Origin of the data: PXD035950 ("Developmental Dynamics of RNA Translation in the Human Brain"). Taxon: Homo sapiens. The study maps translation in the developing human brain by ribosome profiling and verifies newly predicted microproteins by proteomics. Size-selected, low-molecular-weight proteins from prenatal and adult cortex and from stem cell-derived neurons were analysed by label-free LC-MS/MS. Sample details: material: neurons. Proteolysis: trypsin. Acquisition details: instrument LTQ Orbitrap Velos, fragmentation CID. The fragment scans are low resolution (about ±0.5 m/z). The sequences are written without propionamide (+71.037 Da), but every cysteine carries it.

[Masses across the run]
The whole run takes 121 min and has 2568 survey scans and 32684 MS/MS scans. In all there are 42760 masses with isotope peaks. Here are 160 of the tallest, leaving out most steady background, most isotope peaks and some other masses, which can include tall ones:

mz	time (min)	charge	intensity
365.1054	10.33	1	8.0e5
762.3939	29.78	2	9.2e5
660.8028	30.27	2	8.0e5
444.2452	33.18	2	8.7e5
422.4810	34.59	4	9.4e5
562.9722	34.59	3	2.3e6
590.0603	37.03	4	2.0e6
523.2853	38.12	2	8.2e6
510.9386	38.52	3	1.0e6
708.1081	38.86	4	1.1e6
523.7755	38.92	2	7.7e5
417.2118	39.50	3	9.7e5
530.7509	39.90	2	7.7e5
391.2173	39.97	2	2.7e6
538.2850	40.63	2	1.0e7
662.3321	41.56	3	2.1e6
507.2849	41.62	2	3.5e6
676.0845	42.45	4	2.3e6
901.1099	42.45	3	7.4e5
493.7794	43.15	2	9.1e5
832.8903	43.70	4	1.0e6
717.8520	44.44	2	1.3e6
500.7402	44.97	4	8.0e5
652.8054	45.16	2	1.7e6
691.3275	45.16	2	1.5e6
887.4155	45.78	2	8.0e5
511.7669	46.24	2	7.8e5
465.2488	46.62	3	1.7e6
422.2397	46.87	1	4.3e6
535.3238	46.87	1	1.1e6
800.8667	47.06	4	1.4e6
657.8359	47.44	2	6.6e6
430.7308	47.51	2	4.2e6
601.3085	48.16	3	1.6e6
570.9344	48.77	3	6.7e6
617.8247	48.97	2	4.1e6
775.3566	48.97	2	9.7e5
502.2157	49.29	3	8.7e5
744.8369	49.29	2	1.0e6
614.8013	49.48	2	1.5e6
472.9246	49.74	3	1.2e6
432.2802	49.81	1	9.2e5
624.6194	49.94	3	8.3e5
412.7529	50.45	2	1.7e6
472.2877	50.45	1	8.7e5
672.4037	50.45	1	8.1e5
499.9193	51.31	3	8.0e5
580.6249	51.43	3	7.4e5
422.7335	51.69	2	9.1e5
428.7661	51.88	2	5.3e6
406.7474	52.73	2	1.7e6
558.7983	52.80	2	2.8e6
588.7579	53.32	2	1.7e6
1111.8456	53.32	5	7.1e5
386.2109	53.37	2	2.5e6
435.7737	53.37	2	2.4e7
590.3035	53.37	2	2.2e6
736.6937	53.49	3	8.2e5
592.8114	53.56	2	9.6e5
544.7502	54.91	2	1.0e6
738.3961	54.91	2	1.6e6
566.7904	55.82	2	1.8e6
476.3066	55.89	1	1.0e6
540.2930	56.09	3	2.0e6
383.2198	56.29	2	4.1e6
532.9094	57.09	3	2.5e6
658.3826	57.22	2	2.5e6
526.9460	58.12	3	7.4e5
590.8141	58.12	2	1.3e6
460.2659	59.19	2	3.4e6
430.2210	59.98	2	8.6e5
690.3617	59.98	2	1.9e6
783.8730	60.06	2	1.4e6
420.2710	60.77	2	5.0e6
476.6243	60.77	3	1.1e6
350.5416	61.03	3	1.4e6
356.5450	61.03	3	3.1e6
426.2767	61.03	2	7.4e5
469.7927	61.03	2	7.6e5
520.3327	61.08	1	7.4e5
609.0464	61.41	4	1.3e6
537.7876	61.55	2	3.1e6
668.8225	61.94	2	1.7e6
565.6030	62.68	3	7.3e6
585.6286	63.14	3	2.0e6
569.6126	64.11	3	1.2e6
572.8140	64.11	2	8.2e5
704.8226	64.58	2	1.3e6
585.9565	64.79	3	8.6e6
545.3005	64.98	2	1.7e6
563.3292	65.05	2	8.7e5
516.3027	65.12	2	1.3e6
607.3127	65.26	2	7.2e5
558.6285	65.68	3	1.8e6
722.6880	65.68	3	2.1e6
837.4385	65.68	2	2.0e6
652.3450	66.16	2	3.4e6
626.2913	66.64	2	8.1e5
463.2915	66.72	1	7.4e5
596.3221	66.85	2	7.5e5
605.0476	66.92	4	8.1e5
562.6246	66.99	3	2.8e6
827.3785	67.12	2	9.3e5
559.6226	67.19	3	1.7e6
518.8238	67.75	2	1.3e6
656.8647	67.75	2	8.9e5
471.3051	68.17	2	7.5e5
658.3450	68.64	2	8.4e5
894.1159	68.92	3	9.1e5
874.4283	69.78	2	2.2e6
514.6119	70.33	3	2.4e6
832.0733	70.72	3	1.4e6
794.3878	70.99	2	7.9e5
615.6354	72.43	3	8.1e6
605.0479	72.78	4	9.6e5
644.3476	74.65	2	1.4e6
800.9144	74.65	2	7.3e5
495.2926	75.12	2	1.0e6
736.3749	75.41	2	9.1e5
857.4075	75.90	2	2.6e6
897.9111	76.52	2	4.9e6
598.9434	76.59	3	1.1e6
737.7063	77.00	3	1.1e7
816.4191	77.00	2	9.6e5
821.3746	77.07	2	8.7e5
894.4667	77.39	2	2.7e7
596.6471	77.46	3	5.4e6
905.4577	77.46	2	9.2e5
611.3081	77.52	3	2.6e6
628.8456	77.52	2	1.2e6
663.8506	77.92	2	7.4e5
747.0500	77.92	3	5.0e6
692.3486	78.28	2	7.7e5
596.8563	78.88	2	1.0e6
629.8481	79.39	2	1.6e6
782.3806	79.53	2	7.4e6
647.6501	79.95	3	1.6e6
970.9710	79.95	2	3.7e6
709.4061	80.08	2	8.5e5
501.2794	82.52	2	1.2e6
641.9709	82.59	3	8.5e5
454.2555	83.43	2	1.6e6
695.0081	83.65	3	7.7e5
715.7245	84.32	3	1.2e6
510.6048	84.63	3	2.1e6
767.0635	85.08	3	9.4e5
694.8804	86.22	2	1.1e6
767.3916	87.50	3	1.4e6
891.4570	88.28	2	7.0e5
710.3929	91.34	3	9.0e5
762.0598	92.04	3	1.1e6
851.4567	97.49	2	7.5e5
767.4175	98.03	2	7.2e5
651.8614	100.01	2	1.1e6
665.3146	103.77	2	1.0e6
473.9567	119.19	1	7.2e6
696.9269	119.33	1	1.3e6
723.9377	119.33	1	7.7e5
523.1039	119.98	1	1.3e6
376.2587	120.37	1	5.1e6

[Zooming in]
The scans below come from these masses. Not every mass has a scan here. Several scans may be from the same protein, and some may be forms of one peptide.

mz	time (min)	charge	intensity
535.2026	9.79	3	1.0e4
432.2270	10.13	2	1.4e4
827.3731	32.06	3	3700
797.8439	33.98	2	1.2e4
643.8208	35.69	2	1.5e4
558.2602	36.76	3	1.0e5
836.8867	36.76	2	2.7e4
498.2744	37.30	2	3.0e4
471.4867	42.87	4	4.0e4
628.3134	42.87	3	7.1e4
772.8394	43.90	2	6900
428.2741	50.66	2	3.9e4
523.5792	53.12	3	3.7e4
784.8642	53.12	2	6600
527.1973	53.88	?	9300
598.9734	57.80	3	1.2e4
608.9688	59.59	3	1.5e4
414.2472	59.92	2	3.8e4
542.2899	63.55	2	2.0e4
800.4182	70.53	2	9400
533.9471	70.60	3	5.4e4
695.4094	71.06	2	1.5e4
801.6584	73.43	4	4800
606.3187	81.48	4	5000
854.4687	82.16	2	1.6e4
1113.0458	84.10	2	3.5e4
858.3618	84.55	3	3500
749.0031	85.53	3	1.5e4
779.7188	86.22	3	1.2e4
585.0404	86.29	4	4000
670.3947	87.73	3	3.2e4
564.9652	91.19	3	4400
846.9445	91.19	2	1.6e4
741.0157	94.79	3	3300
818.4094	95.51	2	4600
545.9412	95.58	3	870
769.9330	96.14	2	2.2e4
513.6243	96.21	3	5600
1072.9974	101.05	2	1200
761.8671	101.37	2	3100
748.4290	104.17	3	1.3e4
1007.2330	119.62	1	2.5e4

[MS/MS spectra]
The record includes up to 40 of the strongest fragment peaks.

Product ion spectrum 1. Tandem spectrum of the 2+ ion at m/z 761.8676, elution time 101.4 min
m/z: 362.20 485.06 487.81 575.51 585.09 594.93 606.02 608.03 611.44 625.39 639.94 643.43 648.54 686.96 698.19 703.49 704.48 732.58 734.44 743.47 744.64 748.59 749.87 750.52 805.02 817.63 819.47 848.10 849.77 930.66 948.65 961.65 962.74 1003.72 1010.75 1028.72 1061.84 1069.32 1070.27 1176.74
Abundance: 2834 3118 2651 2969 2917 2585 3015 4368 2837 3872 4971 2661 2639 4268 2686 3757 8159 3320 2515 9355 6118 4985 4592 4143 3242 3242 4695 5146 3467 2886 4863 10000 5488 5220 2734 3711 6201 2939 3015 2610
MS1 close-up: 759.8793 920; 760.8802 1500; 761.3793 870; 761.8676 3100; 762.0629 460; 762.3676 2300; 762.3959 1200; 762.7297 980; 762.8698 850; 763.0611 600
Ion assignments:
mz,ion
575.51,y5
704.48,y6 +E
748.59,b7
819.47,b8 +A
948.65,b9 +E
1061.84,b10 +L
1176.74,b11 +D
930.66,b9-H2O
Proposed sequence: TAFDEAIAELDTLN - low, 50%
Source protein: 14-3-3 protein theta (YWHAQ, P27348) (or a close relative), if the peptide is right

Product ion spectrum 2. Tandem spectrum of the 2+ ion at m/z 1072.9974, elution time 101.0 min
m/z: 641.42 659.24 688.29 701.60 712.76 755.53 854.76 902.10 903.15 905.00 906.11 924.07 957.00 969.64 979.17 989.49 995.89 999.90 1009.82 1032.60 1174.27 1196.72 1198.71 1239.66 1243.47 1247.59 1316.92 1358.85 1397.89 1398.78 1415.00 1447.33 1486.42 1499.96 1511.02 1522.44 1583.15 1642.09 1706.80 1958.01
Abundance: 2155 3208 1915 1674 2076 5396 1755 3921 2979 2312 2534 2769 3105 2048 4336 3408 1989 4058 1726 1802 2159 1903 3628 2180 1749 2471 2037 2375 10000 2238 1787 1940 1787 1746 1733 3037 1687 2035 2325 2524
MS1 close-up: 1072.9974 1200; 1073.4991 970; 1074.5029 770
Ion assignments:
mz,ion
641.42,y5
755.53,y6 +N
969.64,y8 +TL
1397.89,y12
1511.02,y13 +I
1398.78,y12 13C
Proposed sequence: TAFDEAIAELDTLNEDSYK - fairly high, 90%
Source protein: 14-3-3 protein theta (YWHAQ, P27348)

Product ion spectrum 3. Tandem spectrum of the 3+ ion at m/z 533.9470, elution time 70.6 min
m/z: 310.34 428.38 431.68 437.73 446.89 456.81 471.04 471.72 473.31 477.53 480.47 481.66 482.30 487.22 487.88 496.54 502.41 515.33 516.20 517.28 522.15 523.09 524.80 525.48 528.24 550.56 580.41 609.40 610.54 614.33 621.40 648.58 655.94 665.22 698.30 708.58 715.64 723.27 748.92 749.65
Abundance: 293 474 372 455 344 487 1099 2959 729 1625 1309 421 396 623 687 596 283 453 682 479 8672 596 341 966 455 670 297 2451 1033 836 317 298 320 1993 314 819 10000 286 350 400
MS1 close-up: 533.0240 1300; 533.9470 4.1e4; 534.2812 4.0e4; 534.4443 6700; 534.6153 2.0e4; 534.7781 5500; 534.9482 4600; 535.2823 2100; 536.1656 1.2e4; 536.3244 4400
Ion assignments:
mz,ion
310.34,y2 +YK
480.47,y4 +GL
609.40,y5 +E
708.58,y6 +V
428.38,y7++ +F
614.33,y10++ +EDK
665.22,y11++ +T
715.64,y12++ +T
477.53,y12+++
502.41,b5
446.89,b8++ +DKF
496.54,b9++ +V
481.66,y4 13C
610.54,y5 13C
Proposed sequence: GLTTEDKFVEGLYK - high, 99%
Source protein: Transthyretin (TTR, O46375, Bos taurus), a common contaminant

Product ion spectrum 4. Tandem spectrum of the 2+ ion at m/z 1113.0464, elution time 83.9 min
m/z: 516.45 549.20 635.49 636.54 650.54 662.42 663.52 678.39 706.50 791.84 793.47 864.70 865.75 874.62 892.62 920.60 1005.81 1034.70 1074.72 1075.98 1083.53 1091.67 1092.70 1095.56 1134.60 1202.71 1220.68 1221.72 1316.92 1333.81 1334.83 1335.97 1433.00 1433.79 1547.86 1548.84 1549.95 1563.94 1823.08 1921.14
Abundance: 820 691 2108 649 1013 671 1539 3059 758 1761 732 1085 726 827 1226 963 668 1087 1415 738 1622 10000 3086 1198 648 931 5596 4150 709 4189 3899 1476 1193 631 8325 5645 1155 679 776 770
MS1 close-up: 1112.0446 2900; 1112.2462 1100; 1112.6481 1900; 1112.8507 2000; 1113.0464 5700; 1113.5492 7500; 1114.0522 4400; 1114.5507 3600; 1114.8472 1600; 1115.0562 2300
Ion assignments:
mz,ion
793.47,y7
1134.60,y10 +LDI
1547.86,y14
678.39,b6
1091.67,b10
1433.00,b13 +LDI
1074.72,b10-NH3
650.54,a6
1092.70,b10 13C
1548.84,y14 13C
Proposed sequence: DNSM(ox)TLLQATLDIVETETSK - low, 60%
Source protein: 24-hydroxycholesterol 7-alpha-hydroxylase (CYP39A1, Q9NYL5), if the peptide is right

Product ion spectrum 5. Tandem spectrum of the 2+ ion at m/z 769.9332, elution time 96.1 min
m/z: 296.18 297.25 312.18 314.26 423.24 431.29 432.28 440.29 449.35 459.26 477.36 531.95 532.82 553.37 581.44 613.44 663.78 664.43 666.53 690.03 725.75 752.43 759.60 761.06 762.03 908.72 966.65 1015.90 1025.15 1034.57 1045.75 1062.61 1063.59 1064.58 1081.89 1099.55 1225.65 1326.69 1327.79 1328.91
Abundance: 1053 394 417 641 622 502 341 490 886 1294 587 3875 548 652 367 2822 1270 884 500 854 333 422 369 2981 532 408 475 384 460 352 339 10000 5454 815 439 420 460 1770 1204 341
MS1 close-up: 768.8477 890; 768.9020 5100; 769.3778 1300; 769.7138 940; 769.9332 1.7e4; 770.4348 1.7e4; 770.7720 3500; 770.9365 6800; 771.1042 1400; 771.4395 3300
Ion assignments:
mz,ion
312.18,y3 +GVH
440.29,y4 +Q
553.37,y5 +L
666.53,y6 +L
908.72,y8 +EL
1062.61,y10 +PG
531.95,y10++
1225.65,y11 +Y
1326.69,y12 +T
663.78,y12++
314.26,b3 +IVT
477.36,b4 +Y
1099.55,b10
423.24,y4-NH3
1045.75,y10-NH3
296.18,b3-H2O
459.26,b4-H2O
449.35,a4
613.44,b6-H2O or y11++
761.06,prec-H2O++
1063.59,y10 13C
1327.79,y12 13C
Proposed sequence: IVTYPGELLLQGVH - high, 99%
Source protein: Costars family protein ABRACL (ABRACL, Q9P1F3)

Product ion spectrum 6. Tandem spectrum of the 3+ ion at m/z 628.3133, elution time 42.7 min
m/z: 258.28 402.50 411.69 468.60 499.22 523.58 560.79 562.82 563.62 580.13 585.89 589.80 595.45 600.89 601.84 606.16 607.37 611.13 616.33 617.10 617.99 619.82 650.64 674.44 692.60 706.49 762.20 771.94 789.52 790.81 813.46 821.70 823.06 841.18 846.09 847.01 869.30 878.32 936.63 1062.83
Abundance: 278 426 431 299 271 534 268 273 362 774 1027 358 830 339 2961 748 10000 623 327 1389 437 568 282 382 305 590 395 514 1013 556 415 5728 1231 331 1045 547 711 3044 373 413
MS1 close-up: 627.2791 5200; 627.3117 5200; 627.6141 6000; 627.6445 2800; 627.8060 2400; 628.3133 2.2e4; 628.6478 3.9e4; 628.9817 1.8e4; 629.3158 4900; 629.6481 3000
Ion assignments:
mz,ion
936.63,y7
706.49,y11++
821.70,y13++ +TE
878.32,y14++ +L
585.89,y14+++
790.81,b13++
674.44,y5-H2O
846.09,b14-H2O++
Proposed sequence: KLTELSM(ox)QDEELM(ox)KR - high, 99%
Source protein: Mitochondrial import inner membrane translocase subunit Tim10 (TIMM10, P62072)

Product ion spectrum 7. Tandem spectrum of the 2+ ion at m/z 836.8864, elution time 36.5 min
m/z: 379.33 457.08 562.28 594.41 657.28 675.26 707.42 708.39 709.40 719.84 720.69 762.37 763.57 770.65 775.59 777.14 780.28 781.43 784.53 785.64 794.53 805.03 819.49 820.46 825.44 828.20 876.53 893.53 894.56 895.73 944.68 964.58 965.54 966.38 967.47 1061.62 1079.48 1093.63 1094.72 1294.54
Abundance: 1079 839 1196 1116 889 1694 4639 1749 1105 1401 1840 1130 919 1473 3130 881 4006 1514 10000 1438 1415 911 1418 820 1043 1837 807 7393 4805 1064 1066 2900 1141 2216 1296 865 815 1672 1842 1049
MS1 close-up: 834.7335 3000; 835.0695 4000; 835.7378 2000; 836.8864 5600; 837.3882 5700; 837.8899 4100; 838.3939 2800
Ion assignments:
mz,ion
780.28,y7
966.38,y9 +SV
1079.48,y10 +I
1294.54,y12 +SQ
379.33,b3 +KHI
594.41,b5 +SQ
707.42,b6 +I
794.53,b7 +S
893.53,b8 +V
964.58,b9 +A
1093.63,b10 +E
719.84,b13++ +DDD
784.53,b14++ +E
562.28,y5-H2O
876.53,b8-NH3
828.20,prec-H2O++
708.39,b6 13C
781.43,y7 13C
894.56,b8 13C
965.54,b9 13C
967.47,y9 13C
Proposed sequence: KHISQISVAEDDDES - high, 99%
Source protein: Adenosine 5'-monophosphoramidase HINT1 (HINT1, P49773)

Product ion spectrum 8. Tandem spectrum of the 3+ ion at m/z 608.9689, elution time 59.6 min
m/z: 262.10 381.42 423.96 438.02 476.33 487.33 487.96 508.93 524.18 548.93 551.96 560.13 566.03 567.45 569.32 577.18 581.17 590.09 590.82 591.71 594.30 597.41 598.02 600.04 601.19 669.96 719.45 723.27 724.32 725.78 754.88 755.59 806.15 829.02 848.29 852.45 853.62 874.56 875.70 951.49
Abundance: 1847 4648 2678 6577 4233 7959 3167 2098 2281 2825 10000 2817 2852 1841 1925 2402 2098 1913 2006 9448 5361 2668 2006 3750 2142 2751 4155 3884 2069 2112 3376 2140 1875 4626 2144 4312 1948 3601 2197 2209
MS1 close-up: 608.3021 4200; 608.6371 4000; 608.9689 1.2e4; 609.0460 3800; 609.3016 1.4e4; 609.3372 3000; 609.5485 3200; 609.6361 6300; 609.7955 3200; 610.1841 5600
Ion assignments:
mz,ion
262.10,y2 +SR
594.30,y4 +W(diox)N
723.27,y5 +E
852.45,y6 +E
951.49,y7 +V
476.33,y7++
567.45,b5
381.42,b7++ +PP
874.56,b8 +I
438.02,b8++
487.33,b9++ +V
551.96,b10++ +E
725.78,b12++ +EW(diox)
724.32,y5 13C
853.62,y6 13C
875.70,b8 13C
Proposed sequence: RPPESPPIVEEW(diox)NSR - fairly high, 90%
Source protein: RNA guanine-N7 methyltransferase activating subunit (RAMAC, Q9BTL3) (or a close relative)

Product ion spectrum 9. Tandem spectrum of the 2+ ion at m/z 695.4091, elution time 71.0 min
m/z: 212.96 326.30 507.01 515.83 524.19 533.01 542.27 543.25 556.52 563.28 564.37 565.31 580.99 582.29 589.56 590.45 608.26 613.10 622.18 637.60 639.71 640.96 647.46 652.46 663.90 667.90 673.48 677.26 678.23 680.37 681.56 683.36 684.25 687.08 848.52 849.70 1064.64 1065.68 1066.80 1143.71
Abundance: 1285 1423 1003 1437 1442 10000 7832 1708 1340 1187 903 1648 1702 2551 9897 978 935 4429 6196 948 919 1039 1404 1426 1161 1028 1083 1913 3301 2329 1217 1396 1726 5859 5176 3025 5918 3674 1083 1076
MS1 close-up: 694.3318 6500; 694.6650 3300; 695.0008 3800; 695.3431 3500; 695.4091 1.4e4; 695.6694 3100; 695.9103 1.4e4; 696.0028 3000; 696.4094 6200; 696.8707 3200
Ion assignments:
mz,ion
542.27,y5
613.10,y6 +A
1064.64,y10
533.01,y10++
589.56,y11++ +L
212.96,b2 +VL
326.30,b3 +L
680.37,b6 +PTR
848.52,b8 +PA
1143.71,b11 +PPT
622.18,b12++ +V
652.46,a6
524.19,b5 or y5-H2O
543.25,y5 13C
681.56,b6 13C
849.70,b8 13C
1065.68,y10 13C
Proposed sequence: VLLPTRPAPPTVE - high, 99%
Source protein: UPF0449 protein C19orf25 (C19orf25, Q9UFG5)

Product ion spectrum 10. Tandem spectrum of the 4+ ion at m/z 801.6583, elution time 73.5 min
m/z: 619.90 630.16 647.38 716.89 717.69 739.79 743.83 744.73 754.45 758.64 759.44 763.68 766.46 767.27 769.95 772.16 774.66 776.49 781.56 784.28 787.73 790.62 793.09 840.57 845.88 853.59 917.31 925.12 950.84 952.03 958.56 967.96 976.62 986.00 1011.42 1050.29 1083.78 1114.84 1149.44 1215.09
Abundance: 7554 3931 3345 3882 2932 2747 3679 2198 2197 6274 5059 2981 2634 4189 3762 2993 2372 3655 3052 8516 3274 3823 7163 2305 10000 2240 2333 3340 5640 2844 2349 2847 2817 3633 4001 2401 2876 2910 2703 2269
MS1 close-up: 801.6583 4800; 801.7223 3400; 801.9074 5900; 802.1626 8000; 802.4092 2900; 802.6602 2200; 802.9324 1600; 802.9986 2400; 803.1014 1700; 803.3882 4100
Ion assignments:
mz,ion
647.38,y5
776.49,y6 +E
976.62,y8 +SL
630.16,b11++
758.64,b13++ +QE
845.88,b14++ +C
950.84,b16++ +PI
986.00,b17++ +A
1050.29,b18++ +Q
1114.84,b19++ +E
1215.09,b21++ +SL
925.12,b24+++ +ESQ
967.96,b25+++ +E
Proposed sequence: RAPLRPEVPEIQECPIAQESLESQEQR - fairly high, 90%
Source protein: Gem-associated protein 7 (GEMIN7, Q9H840)

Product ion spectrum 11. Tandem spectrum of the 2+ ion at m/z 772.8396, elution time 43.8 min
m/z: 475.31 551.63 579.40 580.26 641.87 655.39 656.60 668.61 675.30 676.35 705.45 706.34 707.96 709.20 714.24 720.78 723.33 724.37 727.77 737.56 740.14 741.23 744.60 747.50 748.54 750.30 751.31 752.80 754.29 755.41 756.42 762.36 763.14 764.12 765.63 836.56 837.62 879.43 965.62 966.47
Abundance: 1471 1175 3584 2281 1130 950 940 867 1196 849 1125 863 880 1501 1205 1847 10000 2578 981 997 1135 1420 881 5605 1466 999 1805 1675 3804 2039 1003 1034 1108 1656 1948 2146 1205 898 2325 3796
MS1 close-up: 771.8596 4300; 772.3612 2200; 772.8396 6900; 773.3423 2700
Relative to scan 7, this peptide measures about 128.09 Da lighter. The peaks in common include that scan's y9. Moved by the same mass: scan 7's b6 to 579.40 (b5 here), b9 to 836.56 (b8 here), b10 to 965.62 (b9 here).
Ion assignments:
mz,ion
580.26,y5
709.20,y6 +E
879.43,y8 +VA
966.47,y9 +S
579.40,b5
836.56,b8 +SVA
965.62,b9 +E
762.36,y7-H2O
747.50,b7-H2O
764.12,prec-H2O++
748.54,b7-H2O 13C
837.62,b8 13C
Proposed sequence: HISQISVAEDDDES - high, 99%
Source protein: Adenosine 5'-monophosphoramidase HINT1 (HINT1, P49773)

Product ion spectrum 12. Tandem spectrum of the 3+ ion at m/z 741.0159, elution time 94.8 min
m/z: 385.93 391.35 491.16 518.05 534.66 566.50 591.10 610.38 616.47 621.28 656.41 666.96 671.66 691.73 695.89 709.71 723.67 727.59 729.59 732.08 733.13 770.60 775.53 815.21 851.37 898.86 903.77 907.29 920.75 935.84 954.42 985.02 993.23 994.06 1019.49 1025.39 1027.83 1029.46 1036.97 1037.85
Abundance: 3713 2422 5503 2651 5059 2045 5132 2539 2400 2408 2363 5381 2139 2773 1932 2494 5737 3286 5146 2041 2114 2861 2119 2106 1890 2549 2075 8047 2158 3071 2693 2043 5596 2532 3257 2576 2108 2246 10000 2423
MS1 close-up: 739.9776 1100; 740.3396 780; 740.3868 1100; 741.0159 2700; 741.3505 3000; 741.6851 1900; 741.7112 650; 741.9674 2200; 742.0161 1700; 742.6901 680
Ion assignments:
mz,ion
770.60,b6
385.93,b6++
491.16,b8++ +PL
534.66,b9++ +S
591.10,b10++ +L
907.29,b16++
935.84,b17++ +G
993.23,b18++ +D
1036.97,b19++ +S
Proposed sequence: HKDLYLPLSLDDSDSLGDSM - fairly high, 90%
Source protein: Neuronal migration protein doublecortin (DCX, O43602)

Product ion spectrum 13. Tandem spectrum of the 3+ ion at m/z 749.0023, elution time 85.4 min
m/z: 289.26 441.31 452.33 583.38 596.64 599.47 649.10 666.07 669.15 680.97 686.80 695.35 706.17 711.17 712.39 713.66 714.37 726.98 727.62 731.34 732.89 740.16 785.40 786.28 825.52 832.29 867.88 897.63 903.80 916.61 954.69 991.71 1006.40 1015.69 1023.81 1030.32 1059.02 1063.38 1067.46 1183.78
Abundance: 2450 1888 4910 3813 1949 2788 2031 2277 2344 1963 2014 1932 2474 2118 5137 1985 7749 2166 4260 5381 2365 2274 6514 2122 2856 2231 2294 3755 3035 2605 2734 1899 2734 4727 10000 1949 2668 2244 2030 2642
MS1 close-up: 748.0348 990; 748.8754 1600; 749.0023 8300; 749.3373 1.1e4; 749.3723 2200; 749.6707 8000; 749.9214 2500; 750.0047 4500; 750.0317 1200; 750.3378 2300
Ion assignments:
mz,ion
289.26,y2 +NR
452.33,y3 +Y
599.47,y4 +M(ox)
714.37,y5 +D
785.40,y6 +A
1063.38,y8 +M(ox)M
711.17,y11++ +EVE
832.29,y13++ +EL
1023.81,y17++
441.31,b4
583.38,b6 +AA
712.39,b7 +E
825.52,b8 +L
954.69,b9 +E
897.63,b16++
695.35,b7-NH3
786.28,y6 13C
Proposed sequence: AQQLAAELEVEM(ox)MADM(ox)YNR - fairly high, 90% / AQQLAAELEVEMM(ox)ADM(ox)YNR - very low, 10%
Localization is not certain.
Source protein: Mitochondrial import inner membrane translocase subunit Tim10 (TIMM10, P62072)

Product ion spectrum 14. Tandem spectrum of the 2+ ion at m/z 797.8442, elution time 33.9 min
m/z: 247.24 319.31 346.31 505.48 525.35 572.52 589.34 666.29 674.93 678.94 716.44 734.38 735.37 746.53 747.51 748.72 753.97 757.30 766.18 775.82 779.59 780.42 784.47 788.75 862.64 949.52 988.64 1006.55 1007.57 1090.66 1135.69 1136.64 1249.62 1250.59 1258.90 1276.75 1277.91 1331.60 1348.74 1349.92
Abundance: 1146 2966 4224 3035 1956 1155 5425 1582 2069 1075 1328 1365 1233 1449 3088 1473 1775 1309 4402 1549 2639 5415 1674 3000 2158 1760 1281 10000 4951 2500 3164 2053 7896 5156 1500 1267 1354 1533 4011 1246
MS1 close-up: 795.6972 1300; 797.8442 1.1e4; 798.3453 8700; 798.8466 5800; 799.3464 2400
Ion assignments:
mz,ion
319.31,y2 +YH
505.48,y4 +SV
747.51,y7 +GGQ
862.64,y8 +D
949.52,y9 +S
1006.55,y10 +G
1135.69,y11 +E
1249.62,y12 +N
1348.74,y13 +V
674.93,y13++
247.24,b2 +M(ox)V
346.31,b3 +V
589.34,b5 +NE
1090.66,b11
1276.75,b13 +SV
988.64,y10-H2O
572.52,b5-NH3
716.44,b7-NH3
788.75,prec-H2O++
1007.57,y10 13C
1136.64,y11 13C
1250.59,y12 13C
1349.92,y13 13C
Proposed sequence: M(ox)VVNEGSDGGQSVYH - high, 99%
Source protein: Adenosine 5'-monophosphoramidase HINT1 (HINT1, P49773)

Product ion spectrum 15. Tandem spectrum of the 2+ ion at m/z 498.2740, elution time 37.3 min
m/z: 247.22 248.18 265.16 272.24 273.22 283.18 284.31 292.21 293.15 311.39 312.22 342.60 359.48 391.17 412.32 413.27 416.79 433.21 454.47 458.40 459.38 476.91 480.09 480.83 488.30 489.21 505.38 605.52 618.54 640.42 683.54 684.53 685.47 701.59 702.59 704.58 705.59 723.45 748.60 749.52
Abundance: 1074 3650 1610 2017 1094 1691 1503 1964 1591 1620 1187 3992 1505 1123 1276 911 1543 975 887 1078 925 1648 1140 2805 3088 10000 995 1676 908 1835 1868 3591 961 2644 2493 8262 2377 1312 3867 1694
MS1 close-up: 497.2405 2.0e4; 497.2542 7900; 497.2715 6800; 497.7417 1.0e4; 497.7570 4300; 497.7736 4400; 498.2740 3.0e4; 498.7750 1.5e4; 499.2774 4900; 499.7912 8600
Ion assignments:
mz,ion
248.18,y2 +TK
605.52,y5 +ELD
704.58,y6 +V
292.21,b2 +YK
748.60,b6
458.40,y4-H2O
489.21,prec-H2O++
705.59,y6 13C
749.52,b6 13C
Proposed sequence: YKVELDTK - fairly high, 90% / YKVEIDTK - very low, 5%
Leucine and isoleucine cannot be told apart here.
Source protein: Transthyretin (TTR, O46375, Bos taurus), a common contaminant

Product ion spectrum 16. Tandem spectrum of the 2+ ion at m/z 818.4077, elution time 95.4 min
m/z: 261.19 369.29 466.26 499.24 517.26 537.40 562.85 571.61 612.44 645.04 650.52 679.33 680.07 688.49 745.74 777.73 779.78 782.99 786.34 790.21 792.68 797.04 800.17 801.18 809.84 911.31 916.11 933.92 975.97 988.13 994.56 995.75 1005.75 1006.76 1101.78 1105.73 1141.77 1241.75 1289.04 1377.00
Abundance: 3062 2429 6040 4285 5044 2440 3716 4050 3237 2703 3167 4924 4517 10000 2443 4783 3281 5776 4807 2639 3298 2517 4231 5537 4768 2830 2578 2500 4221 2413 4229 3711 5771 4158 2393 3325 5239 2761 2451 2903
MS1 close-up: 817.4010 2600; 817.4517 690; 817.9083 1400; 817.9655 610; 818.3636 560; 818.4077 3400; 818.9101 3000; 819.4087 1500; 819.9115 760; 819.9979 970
Ion assignments:
mz,ion
466.26,y4
537.40,y5 +A
650.52,y6 +L
779.78,y7 +E
994.56,y9 +NT
1141.77,y10 +M(ox)
571.61,y10++
645.04,y11++ +F
688.49,y12++ +S
261.19,b2 +FL
1241.75,b11
809.84,prec-H2O++
Proposed sequence: FLSFM(ox)NTELAAFTK - high, 99%
Source protein: Protein S100-A11 (S100A11, P31949)

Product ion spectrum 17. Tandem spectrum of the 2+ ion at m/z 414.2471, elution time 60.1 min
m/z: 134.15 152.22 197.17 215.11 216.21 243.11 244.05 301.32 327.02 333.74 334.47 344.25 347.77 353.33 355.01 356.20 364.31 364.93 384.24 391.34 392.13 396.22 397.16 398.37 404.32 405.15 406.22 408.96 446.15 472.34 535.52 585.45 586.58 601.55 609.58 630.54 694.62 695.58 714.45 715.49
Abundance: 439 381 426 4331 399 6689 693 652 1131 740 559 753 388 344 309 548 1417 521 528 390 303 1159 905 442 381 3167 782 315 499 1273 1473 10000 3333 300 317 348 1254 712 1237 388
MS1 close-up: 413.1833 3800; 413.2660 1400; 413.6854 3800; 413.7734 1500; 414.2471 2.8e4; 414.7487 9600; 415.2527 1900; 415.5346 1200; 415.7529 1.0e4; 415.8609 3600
Ion assignments:
mz,ion
134.15,y1 +D
344.25,y3 +PI
472.34,y4 +K
585.45,y5 +L
714.45,y6 +E
243.11,b2 +LE
356.20,b3 +L
694.62,b6 +KPI
215.11,a2
405.15,prec-H2O++
586.58,y5 13C
695.58,b6 13C
715.49,y6 13C
Proposed sequence: LELKPID - high, 99%
Source protein: Neogenin (NEO1, Q92859)

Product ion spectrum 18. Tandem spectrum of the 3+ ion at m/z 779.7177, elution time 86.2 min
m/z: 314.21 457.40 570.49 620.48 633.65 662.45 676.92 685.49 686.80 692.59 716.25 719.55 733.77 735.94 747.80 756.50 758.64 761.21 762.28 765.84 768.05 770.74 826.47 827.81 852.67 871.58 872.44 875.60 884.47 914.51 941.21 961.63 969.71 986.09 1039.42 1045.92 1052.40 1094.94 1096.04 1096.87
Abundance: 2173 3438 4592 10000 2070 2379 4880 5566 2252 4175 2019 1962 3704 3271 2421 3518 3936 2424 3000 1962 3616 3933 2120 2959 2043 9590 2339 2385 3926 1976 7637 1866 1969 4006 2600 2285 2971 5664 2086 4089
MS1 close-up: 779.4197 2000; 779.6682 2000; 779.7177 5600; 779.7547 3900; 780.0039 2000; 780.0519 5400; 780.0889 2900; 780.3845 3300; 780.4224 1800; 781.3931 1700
Ion assignments:
mz,ion
457.40,y4
570.49,y5 +L
770.74,y7 +SL
662.45,b12++
884.47,b16++
941.21,b17++ +L
969.71,b18++ +G
692.59,b19+++ +H
1094.94,b20++ +L
875.60,b8-H2O or b16-H2O++
Proposed sequence: KHISQISVAEDDDESLLGHLM - high, 99%
Source protein: Adenosine 5'-monophosphoramidase HINT1 (HINT1, P49773)

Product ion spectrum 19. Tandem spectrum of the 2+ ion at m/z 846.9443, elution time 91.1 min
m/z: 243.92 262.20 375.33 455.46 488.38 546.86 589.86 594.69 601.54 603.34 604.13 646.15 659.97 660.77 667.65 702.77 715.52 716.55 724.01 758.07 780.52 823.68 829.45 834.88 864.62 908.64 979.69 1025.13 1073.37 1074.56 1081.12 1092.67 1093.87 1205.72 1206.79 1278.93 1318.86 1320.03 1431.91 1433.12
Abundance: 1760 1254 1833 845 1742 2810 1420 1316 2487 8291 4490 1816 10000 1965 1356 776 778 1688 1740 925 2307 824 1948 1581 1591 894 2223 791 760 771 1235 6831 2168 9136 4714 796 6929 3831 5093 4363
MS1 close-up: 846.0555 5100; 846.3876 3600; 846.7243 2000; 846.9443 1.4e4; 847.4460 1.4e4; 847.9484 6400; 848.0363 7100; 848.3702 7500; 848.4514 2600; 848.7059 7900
Ion assignments:
mz,ion
262.20,y2 +QD
375.33,y3 +L
488.38,y4 +L
601.54,y5 +I
829.45,y7 +DI
864.62,b8
979.69,b9 +D
1092.67,b10 +I
546.86,b10++
1205.72,b11 +I
603.34,b11++
1318.86,b12 +L
659.97,b12++
1431.91,b13 +L
716.55,b13++
780.52,b14++ +Q
1278.93,y11-NH3
1074.56,b10-H2O
1206.79,b11 13C
1320.03,b12 13C
Proposed sequence: LQGVHDDVDIILLQD - high, 99%
Source protein: Costars family protein ABRACL (ABRACL, Q9P1F3)

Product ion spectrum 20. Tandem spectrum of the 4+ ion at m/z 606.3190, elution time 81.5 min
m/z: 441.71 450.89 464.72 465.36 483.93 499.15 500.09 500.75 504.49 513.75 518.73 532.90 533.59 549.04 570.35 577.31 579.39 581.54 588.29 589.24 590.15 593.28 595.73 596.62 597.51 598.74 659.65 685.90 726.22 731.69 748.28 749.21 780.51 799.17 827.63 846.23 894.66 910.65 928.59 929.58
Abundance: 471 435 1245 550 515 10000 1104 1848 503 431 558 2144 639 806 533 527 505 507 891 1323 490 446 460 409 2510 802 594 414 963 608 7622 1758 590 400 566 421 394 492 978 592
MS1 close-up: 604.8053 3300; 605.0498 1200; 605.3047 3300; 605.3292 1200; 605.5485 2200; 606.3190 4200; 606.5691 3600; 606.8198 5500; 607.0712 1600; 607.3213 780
Ion assignments:
mz,ion
500.75,y8++
748.28,y13++
499.15,y13+++
532.90,y14+++ +T
827.63,b8
928.59,b9 +T
549.04,b11++ or y9++
929.58,b9 13C
Proposed sequence: DPSESTPLTPATEPLHDFVIKK - fairly high, 90%
Source protein: Arylsulfatase F (ARSF, P54793)

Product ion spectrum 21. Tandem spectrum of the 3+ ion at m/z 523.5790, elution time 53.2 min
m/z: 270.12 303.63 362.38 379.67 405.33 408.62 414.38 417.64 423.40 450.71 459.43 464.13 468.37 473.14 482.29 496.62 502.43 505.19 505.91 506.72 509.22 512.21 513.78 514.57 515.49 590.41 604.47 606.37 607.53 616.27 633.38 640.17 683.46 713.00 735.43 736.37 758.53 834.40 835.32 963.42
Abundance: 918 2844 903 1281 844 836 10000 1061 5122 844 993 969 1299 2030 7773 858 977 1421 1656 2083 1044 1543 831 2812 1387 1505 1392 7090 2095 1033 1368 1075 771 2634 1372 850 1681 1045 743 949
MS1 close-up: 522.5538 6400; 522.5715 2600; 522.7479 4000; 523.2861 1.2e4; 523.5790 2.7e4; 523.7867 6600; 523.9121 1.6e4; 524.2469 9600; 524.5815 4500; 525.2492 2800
Ion assignments:
mz,ion
362.38,y4
509.22,y5 +F
606.37,y6 +P
735.43,y7 +E
616.27,b6
834.40,b7 +W(diox)
417.64,b7++
963.42,b8 +E
482.29,b8++
604.47,b10++ +PF
683.46,b12++ +AS
468.37,y8-H2O++
607.53,y6 13C
736.37,y7 13C
Proposed sequence: KAADETW(diox)EPFASGK - fairly high, 90%
Source protein: Transthyretin (TTR, O46375, Bos taurus), a common contaminant

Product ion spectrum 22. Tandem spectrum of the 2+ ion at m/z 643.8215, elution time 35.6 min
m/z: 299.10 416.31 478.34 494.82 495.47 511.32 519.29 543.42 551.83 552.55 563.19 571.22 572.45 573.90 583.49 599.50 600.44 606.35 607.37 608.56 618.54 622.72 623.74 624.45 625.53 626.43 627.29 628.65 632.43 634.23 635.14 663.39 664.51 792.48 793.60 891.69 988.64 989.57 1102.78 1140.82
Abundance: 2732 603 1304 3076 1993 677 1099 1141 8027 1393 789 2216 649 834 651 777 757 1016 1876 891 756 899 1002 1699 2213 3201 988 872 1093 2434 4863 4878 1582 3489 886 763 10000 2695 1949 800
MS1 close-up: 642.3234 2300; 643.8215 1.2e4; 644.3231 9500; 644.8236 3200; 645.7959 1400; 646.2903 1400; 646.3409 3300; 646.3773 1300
Ion assignments:
mz,ion
519.29,y4
606.35,y5 +S
663.39,y6 +G
792.48,y7 +E
891.69,y8 +V
988.64,y9 +P
494.82,y9++
1102.78,y10 +N
551.83,y10++
299.10,b3 +IAN
495.47,b5 +PV
624.45,b6 +E
1140.82,b11
478.34,b5-NH3
607.37,b6-NH3
635.14,prec-H2O++
608.56,b6-NH3 13C
793.60,y7 13C
989.57,y9 13C
Proposed sequence: IANPVEGSTDRQ - high, 99%
Source protein: Poly(rC)-binding protein 2 (PCBP2, Q15366)

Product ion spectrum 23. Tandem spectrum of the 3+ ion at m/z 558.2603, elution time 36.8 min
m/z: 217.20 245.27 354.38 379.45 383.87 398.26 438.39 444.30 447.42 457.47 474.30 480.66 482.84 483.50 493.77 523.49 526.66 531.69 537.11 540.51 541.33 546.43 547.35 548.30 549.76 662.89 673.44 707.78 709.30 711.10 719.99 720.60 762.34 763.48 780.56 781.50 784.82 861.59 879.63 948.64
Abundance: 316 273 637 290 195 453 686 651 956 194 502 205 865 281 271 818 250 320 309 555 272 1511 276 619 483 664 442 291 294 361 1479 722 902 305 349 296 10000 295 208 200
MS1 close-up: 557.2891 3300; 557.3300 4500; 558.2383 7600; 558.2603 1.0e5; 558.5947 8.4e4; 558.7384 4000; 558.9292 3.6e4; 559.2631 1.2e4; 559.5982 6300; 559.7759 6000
Ion assignments:
mz,ion
709.30,y6
354.38,b6++
447.42,b8++ +SV
482.84,b9++ +A
719.99,b13++
784.82,b14++ +E
523.49,b14+++
762.34,y7-H2O
763.48,y7-H2O 13C
Proposed sequence: KHISQISVAEDDDES - high, 99%
Source protein: Adenosine 5'-monophosphoramidase HINT1 (HINT1, P49773)

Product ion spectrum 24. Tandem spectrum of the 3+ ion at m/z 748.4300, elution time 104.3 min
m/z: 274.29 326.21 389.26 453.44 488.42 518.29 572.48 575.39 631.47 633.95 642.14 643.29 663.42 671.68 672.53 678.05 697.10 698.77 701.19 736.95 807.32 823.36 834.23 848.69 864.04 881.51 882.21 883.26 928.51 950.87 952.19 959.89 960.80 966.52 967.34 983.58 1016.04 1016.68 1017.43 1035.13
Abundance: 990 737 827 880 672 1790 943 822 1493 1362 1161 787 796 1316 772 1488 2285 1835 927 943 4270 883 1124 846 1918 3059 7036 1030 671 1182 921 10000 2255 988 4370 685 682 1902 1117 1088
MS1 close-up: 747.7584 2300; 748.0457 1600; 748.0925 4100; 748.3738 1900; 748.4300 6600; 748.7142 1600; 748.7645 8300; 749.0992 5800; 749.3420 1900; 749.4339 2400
Against scan 9, the neutral mass is about 853.46 Da heavier. Shared peaks include scan 9's b3 and b8. Moved by the same mass, divided by the ion's charge: scan 9's y10++ to 959.89 (y17++ here), y11++ to 1016.04 (y18++ here).
Ion assignments:
mz,ion
274.29,y2 +VR
389.26,y3 +D
518.29,y4 +E
631.47,y5 +L
698.77,y12++
959.89,y17++
1016.04,y18++ +L
326.21,b3 +VLL
848.69,b8
572.48,b11++ +PPT
807.32,b15++
1035.13,b19++
983.58,y8-H2O
663.42,b6-NH3
Proposed sequence: VLLPTRPAPPTVEQILEDVR - fairly high, 90%
Source protein: UPF0449 protein C19orf25 (C19orf25, Q9UFG5)

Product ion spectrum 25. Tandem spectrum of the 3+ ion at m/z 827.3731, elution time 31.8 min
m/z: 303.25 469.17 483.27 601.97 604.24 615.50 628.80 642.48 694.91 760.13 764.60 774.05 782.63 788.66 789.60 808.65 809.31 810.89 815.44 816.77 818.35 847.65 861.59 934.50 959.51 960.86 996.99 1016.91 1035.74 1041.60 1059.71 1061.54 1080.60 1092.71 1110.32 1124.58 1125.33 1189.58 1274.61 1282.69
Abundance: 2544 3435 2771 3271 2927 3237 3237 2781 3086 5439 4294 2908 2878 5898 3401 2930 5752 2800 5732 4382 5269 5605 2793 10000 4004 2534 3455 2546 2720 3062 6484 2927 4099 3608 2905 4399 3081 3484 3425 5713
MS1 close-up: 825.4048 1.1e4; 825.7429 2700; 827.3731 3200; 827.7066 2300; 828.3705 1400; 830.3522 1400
Ion assignments:
mz,ion
847.65,y8
934.50,y9 +S
1035.74,y10 +T
1092.71,y11 +G
604.24,y12++ +N(deam)
303.25,b3 +SKS
959.51,b10
601.97,b12++ +QD
694.91,b14++ +AN(deam)
774.05,b16++ +GT
808.65,b17-H2O++
1110.32,b23-H2O++
Proposed sequence: SKSPADSGNDQDAN(deam)GTSSSQLSTPK - low, 60% / SKSPADSGN(deam)DQDANGTSSSQLSTPK - very low, 25%
Localization is not certain.
Source protein: Neuronal migration protein doublecortin (DCX, O43602)

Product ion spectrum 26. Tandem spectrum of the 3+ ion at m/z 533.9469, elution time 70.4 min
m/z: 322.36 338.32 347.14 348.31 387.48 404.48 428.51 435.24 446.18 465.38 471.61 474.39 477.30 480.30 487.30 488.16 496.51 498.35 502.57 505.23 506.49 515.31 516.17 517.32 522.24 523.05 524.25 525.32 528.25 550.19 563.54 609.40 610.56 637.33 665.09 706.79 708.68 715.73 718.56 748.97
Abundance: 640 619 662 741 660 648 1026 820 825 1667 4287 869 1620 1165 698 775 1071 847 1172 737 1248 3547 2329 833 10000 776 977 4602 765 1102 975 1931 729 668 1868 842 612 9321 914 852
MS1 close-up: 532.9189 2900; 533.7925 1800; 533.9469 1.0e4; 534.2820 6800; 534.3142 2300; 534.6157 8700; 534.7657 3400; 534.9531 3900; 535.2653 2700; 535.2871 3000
Same precursor as scan 3 and at about the same time. Recurring here: that scan's b9++, y4, y5, y7++, y11++ and y12++.
Ion assignments:
mz,ion
480.30,y4
609.40,y5 +E
428.51,y7++ +FV
550.19,y9++ +DK
665.09,y11++ +TE
715.73,y12++ +T
515.31,y13+++ +L
496.51,b9++
718.56,b13-H2O++
610.56,y5 13C
Proposed sequence: GLTTEDKFVEGLYK - high, 98%
Source protein: Transthyretin (TTR, O46375, Bos taurus), a common contaminant

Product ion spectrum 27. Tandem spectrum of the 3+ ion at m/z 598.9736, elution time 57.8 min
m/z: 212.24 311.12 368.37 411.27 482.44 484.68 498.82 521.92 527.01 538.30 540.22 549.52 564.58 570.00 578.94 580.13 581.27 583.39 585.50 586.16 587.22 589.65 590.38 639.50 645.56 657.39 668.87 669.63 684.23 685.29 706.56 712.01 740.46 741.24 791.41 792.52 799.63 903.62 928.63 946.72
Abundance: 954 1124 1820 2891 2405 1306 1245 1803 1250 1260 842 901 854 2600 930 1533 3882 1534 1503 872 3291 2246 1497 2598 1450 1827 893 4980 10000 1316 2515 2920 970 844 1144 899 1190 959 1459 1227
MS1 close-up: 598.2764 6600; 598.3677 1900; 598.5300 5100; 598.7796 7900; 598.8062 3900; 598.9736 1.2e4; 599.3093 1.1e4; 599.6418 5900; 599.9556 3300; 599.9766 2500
Ion assignments:
mz,ion
482.44,y4
583.39,y5 +T
799.63,y7 +TD
946.72,y8 +M(ox)
578.94,y10++ +PI
684.23,y12++ +PN
639.50,b6
498.82,b9++ +PIM(ox)
549.52,b10++ +T
657.39,b12++ +DT
368.37,y3-NH3
411.27,b4-NH3
Proposed sequence: KSPDPNPIM(ox)TDTPIPR - high, 99%
Source protein: Neogenin (NEO1, Q92859)

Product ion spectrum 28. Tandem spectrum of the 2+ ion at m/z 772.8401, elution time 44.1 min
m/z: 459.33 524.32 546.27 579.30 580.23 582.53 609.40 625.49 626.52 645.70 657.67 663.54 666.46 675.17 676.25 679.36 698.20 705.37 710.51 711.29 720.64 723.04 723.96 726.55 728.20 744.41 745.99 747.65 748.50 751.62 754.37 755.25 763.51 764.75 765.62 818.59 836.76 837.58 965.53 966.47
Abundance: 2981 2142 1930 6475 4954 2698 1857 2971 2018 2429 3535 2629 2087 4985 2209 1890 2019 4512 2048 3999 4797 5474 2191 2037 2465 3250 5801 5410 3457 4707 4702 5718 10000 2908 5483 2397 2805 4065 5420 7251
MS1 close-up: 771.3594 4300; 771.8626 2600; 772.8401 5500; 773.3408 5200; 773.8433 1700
Same precursor as scan 11 and at about the same time. Shared peaks include that scan's b5, b9 and y9.
Ion assignments:
mz,ion
966.47,y9
579.30,b5
666.46,b6 +S
765.62,b7 +V
965.53,b9 +AE
818.59,b8-H2O
Proposed sequence: HISQISVAEDDDES - fairly high, 85%
Source protein: Adenosine 5'-monophosphoramidase HINT1 (HINT1, P49773)

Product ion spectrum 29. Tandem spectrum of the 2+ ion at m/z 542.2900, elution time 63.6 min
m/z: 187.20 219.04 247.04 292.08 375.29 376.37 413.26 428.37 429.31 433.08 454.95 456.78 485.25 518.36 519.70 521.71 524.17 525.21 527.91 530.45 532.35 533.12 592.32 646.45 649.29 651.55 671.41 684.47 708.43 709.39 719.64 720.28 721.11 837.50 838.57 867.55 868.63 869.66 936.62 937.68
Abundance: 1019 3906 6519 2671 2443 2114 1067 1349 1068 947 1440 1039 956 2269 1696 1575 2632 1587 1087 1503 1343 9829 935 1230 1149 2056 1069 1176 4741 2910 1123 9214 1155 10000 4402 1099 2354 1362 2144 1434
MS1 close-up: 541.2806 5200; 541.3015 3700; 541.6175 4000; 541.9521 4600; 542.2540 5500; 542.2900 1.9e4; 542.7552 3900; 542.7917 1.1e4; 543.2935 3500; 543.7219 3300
Ion assignments:
mz,ion
247.04,y2 +VE
375.29,y3 +K
651.55,y5 +LY
708.43,y6 +G
837.50,y7 +E
518.36,a5
936.62,b8 or y8
533.12,prec-H2O++
838.57,y7 13C
Proposed sequence: FVEGLYKVE - fairly high, 90% / FVEGIYKVE - very low, 5%
Leucine and isoleucine cannot be told apart here.
Source protein: Transthyretin (TTR, O46375, Bos taurus), a common contaminant

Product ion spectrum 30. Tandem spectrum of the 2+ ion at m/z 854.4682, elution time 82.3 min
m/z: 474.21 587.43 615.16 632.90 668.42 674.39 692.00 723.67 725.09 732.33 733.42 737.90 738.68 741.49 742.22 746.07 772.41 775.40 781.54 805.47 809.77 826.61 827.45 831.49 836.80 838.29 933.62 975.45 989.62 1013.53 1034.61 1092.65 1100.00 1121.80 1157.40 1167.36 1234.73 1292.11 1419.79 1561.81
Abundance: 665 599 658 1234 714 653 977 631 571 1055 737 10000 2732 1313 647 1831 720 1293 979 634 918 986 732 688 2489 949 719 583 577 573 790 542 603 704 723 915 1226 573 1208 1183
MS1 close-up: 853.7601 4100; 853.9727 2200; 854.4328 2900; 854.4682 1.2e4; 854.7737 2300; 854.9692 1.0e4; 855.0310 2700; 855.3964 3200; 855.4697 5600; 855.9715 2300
Ion assignments:
mz,ion
474.21,y5
587.43,y6 +L
674.39,y7 +S
775.40,y8 +T
975.45,y10 +SL
733.42,b8
933.62,b10 +SL
1034.61,b11 +T
1121.80,b12 +S
1234.73,b13 +L
1419.79,b15 +GQ
1561.81,b17 +AA
Proposed sequence: LIPPPGGTSLTSLGQAAQ - fairly high, 90%
Source protein: NADH dehydrogenase [ubiquinone] 1 alpha subcomplex assembly factor 3 (NDUFAF3, Q9BU61)

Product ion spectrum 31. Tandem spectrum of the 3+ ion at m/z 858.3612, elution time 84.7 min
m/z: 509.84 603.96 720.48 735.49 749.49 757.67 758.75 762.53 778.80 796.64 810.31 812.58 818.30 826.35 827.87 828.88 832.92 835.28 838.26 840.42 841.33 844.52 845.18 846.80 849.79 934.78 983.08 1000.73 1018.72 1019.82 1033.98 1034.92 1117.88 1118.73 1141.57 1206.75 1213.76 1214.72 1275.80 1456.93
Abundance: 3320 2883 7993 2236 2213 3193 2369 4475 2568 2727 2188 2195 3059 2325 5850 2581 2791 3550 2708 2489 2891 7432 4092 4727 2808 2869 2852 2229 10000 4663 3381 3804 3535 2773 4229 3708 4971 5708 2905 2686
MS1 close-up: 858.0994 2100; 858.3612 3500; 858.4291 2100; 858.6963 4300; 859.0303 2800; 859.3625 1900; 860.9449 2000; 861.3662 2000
Ion assignments:
mz,ion
757.67,y6
844.52,y7 +S
1018.72,y8 +C
1117.88,y9 +V
762.53,b7
1206.75,b11
603.96,b11++
1456.93,b13 +SY
778.80,b14++ +V
1000.73,y8-H2O
1275.80,b12-H2O
1019.82,y8 13C
1118.73,y9 13C
Proposed sequence: IGSM(ox)DELEEGESYVCSSDNFFK - fairly high, 90%
Source protein: Neuronal migration protein doublecortin (DCX, O43602)

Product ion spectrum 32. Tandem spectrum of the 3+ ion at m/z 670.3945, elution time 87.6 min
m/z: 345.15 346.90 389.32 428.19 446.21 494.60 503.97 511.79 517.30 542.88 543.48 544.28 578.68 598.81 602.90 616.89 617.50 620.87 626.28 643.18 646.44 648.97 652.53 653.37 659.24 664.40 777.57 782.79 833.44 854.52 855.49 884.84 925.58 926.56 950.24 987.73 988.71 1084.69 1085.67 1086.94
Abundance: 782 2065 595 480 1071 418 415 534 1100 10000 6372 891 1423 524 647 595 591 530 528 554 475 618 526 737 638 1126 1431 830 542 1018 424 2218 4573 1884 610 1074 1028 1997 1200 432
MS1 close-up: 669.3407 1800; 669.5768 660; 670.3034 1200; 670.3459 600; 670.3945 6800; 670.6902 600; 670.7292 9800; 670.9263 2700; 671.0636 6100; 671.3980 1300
Ion assignments:
mz,ion
345.15,y3 +PTK
446.21,y4 +T
517.30,y5 +A
664.40,y6 +F
777.57,y7 +I
389.32,y7++
987.73,y9 +PI
494.60,y9++
1084.69,y10 +P
542.88,y10++
578.68,y11++ +A
643.18,y12++ +E
884.84,y17++
854.52,b8
925.58,b9 +A
511.79,b10++ +P
616.89,b12++ +PI
782.79,b15++ +IFA
646.44,y6-H2O
855.49,b8 13C
926.56,b9 13C
1085.67,y10 13C
Proposed sequence: LKPVVSTEAPPIIFATPTK - high, 99%
Source protein: Cytochrome c oxidase subunit 7A2-like, mitochondrial (COX7A2L, O14548)

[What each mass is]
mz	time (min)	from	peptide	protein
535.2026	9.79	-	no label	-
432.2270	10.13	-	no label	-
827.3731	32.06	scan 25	SKSPADSGNDQDAN(deam)GTSSSQLSTPK (site uncertain)	DCX
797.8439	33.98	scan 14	M(ox)VVNEGSDGGQSVYH	HINT1
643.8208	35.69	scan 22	IANPVEGSTDRQ	PCBP2
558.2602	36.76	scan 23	KHISQISVAEDDDES	HINT1
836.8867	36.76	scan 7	KHISQISVAEDDDES	HINT1
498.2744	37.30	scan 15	YKVELDTK	TTR of Bos taurus, a contaminant
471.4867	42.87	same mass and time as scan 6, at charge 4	KLTELSM(ox)QDEELM(ox)KR	TIMM10
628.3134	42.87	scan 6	KLTELSM(ox)QDEELM(ox)KR	TIMM10
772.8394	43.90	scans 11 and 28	HISQISVAEDDDES	HINT1
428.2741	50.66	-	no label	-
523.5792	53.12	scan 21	KAADETW(diox)EPFASGK	TTR of Bos taurus, a contaminant
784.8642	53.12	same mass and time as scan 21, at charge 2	KAADETW(diox)EPFASGK	TTR of Bos taurus, a contaminant
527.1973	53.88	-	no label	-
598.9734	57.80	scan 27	KSPDPNPIM(ox)TDTPIPR	NEO1
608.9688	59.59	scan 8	RPPESPPIVEEW(diox)NSR	RAMAC (or a close relative)
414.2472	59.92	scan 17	LELKPID	NEO1
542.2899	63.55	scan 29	FVEGLYKVE	TTR of Bos taurus, a contaminant
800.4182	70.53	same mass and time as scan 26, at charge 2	GLTTEDKFVEGLYK	TTR of Bos taurus, a contaminant
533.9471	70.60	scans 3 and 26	GLTTEDKFVEGLYK	TTR of Bos taurus, a contaminant
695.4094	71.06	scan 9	VLLPTRPAPPTVE	C19orf25
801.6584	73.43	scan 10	RAPLRPEVPEIQECPIAQESLESQEQR	GEMIN7
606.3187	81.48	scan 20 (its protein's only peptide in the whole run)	DPSESTPLTPATEPLHDFVIKK	ARSF (rests on one peptide)
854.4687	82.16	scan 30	LIPPPGGTSLTSLGQAAQ	NDUFAF3
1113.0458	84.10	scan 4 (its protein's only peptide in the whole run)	DNSM(ox)TLLQATLDIVETETSK (uncertain)	CYP39A1, if the peptide is right (rests on one peptide)
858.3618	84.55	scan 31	IGSM(ox)DELEEGESYVCSSDNFFK	DCX
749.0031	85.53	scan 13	AQQLAAELEVEM(ox)MADM(ox)YNR (site uncertain)	TIMM10
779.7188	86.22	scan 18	KHISQISVAEDDDESLLGHLM	HINT1
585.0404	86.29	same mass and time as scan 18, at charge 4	KHISQISVAEDDDESLLGHLM	HINT1
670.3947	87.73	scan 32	LKPVVSTEAPPIIFATPTK	COX7A2L
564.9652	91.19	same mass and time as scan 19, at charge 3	LQGVHDDVDIILLQD	ABRACL
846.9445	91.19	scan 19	LQGVHDDVDIILLQD	ABRACL
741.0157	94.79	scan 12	HKDLYLPLSLDDSDSLGDSM	DCX
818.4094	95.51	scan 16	FLSFM(ox)NTELAAFTK	S100A11
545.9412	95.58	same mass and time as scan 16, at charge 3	FLSFM(ox)NTELAAFTK	S100A11
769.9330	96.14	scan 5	IVTYPGELLLQGVH	ABRACL
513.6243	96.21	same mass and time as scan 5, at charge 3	IVTYPGELLLQGVH	ABRACL
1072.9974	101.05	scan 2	TAFDEAIAELDTLNEDSYK	YWHAQ
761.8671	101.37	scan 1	TAFDEAIAELDTLN (uncertain)	YWHAQ (or a close relative), if the peptide is right
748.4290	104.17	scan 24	VLLPTRPAPPTVEQILEDVR	C19orf25
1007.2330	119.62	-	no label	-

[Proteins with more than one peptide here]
- Scans 3, 15, 21, 26 and 29: 4 peptides of Transthyretin (TTR, O46375, Bos taurus), a common contaminant. These scans cover residues 55-68 and 77-96 of its 147 residues.
- Scans 5 and 19: 2 peptides of Costars family protein ABRACL (ABRACL, Q9P1F3). These scans cover residues 58-81 of its 81 residues.
- Scans 6 and 13: 2 peptides of Mitochondrial import inner membrane translocase subunit Tim10 (TIMM10, P62072). These scans cover residues 6-24 and 68-82 of its 90 residues.
- Scans 7, 11, 14, 18, 23 and 28: 4 peptides of Adenosine 5'-monophosphoramidase HINT1 (HINT1, P49773). These scans cover residues 58-78 and 96-110 of its 126 residues.
- Scans 9 and 24: 2 peptides of UPF0449 protein C19orf25 (C19orf25, Q9UFG5). These scans cover residues 9-28 of its 118 residues.
- Scans 12, 25 and 31: 3 peptides of Neuronal migration protein doublecortin (DCX, O43602). These scans cover residues 113-134, 304-328 and 346-365 of its 365 residues.
- Scans 17 and 27: 2 peptides of Neogenin (NEO1, Q92859). These scans cover residues 1170-1192 of its 1461 residues.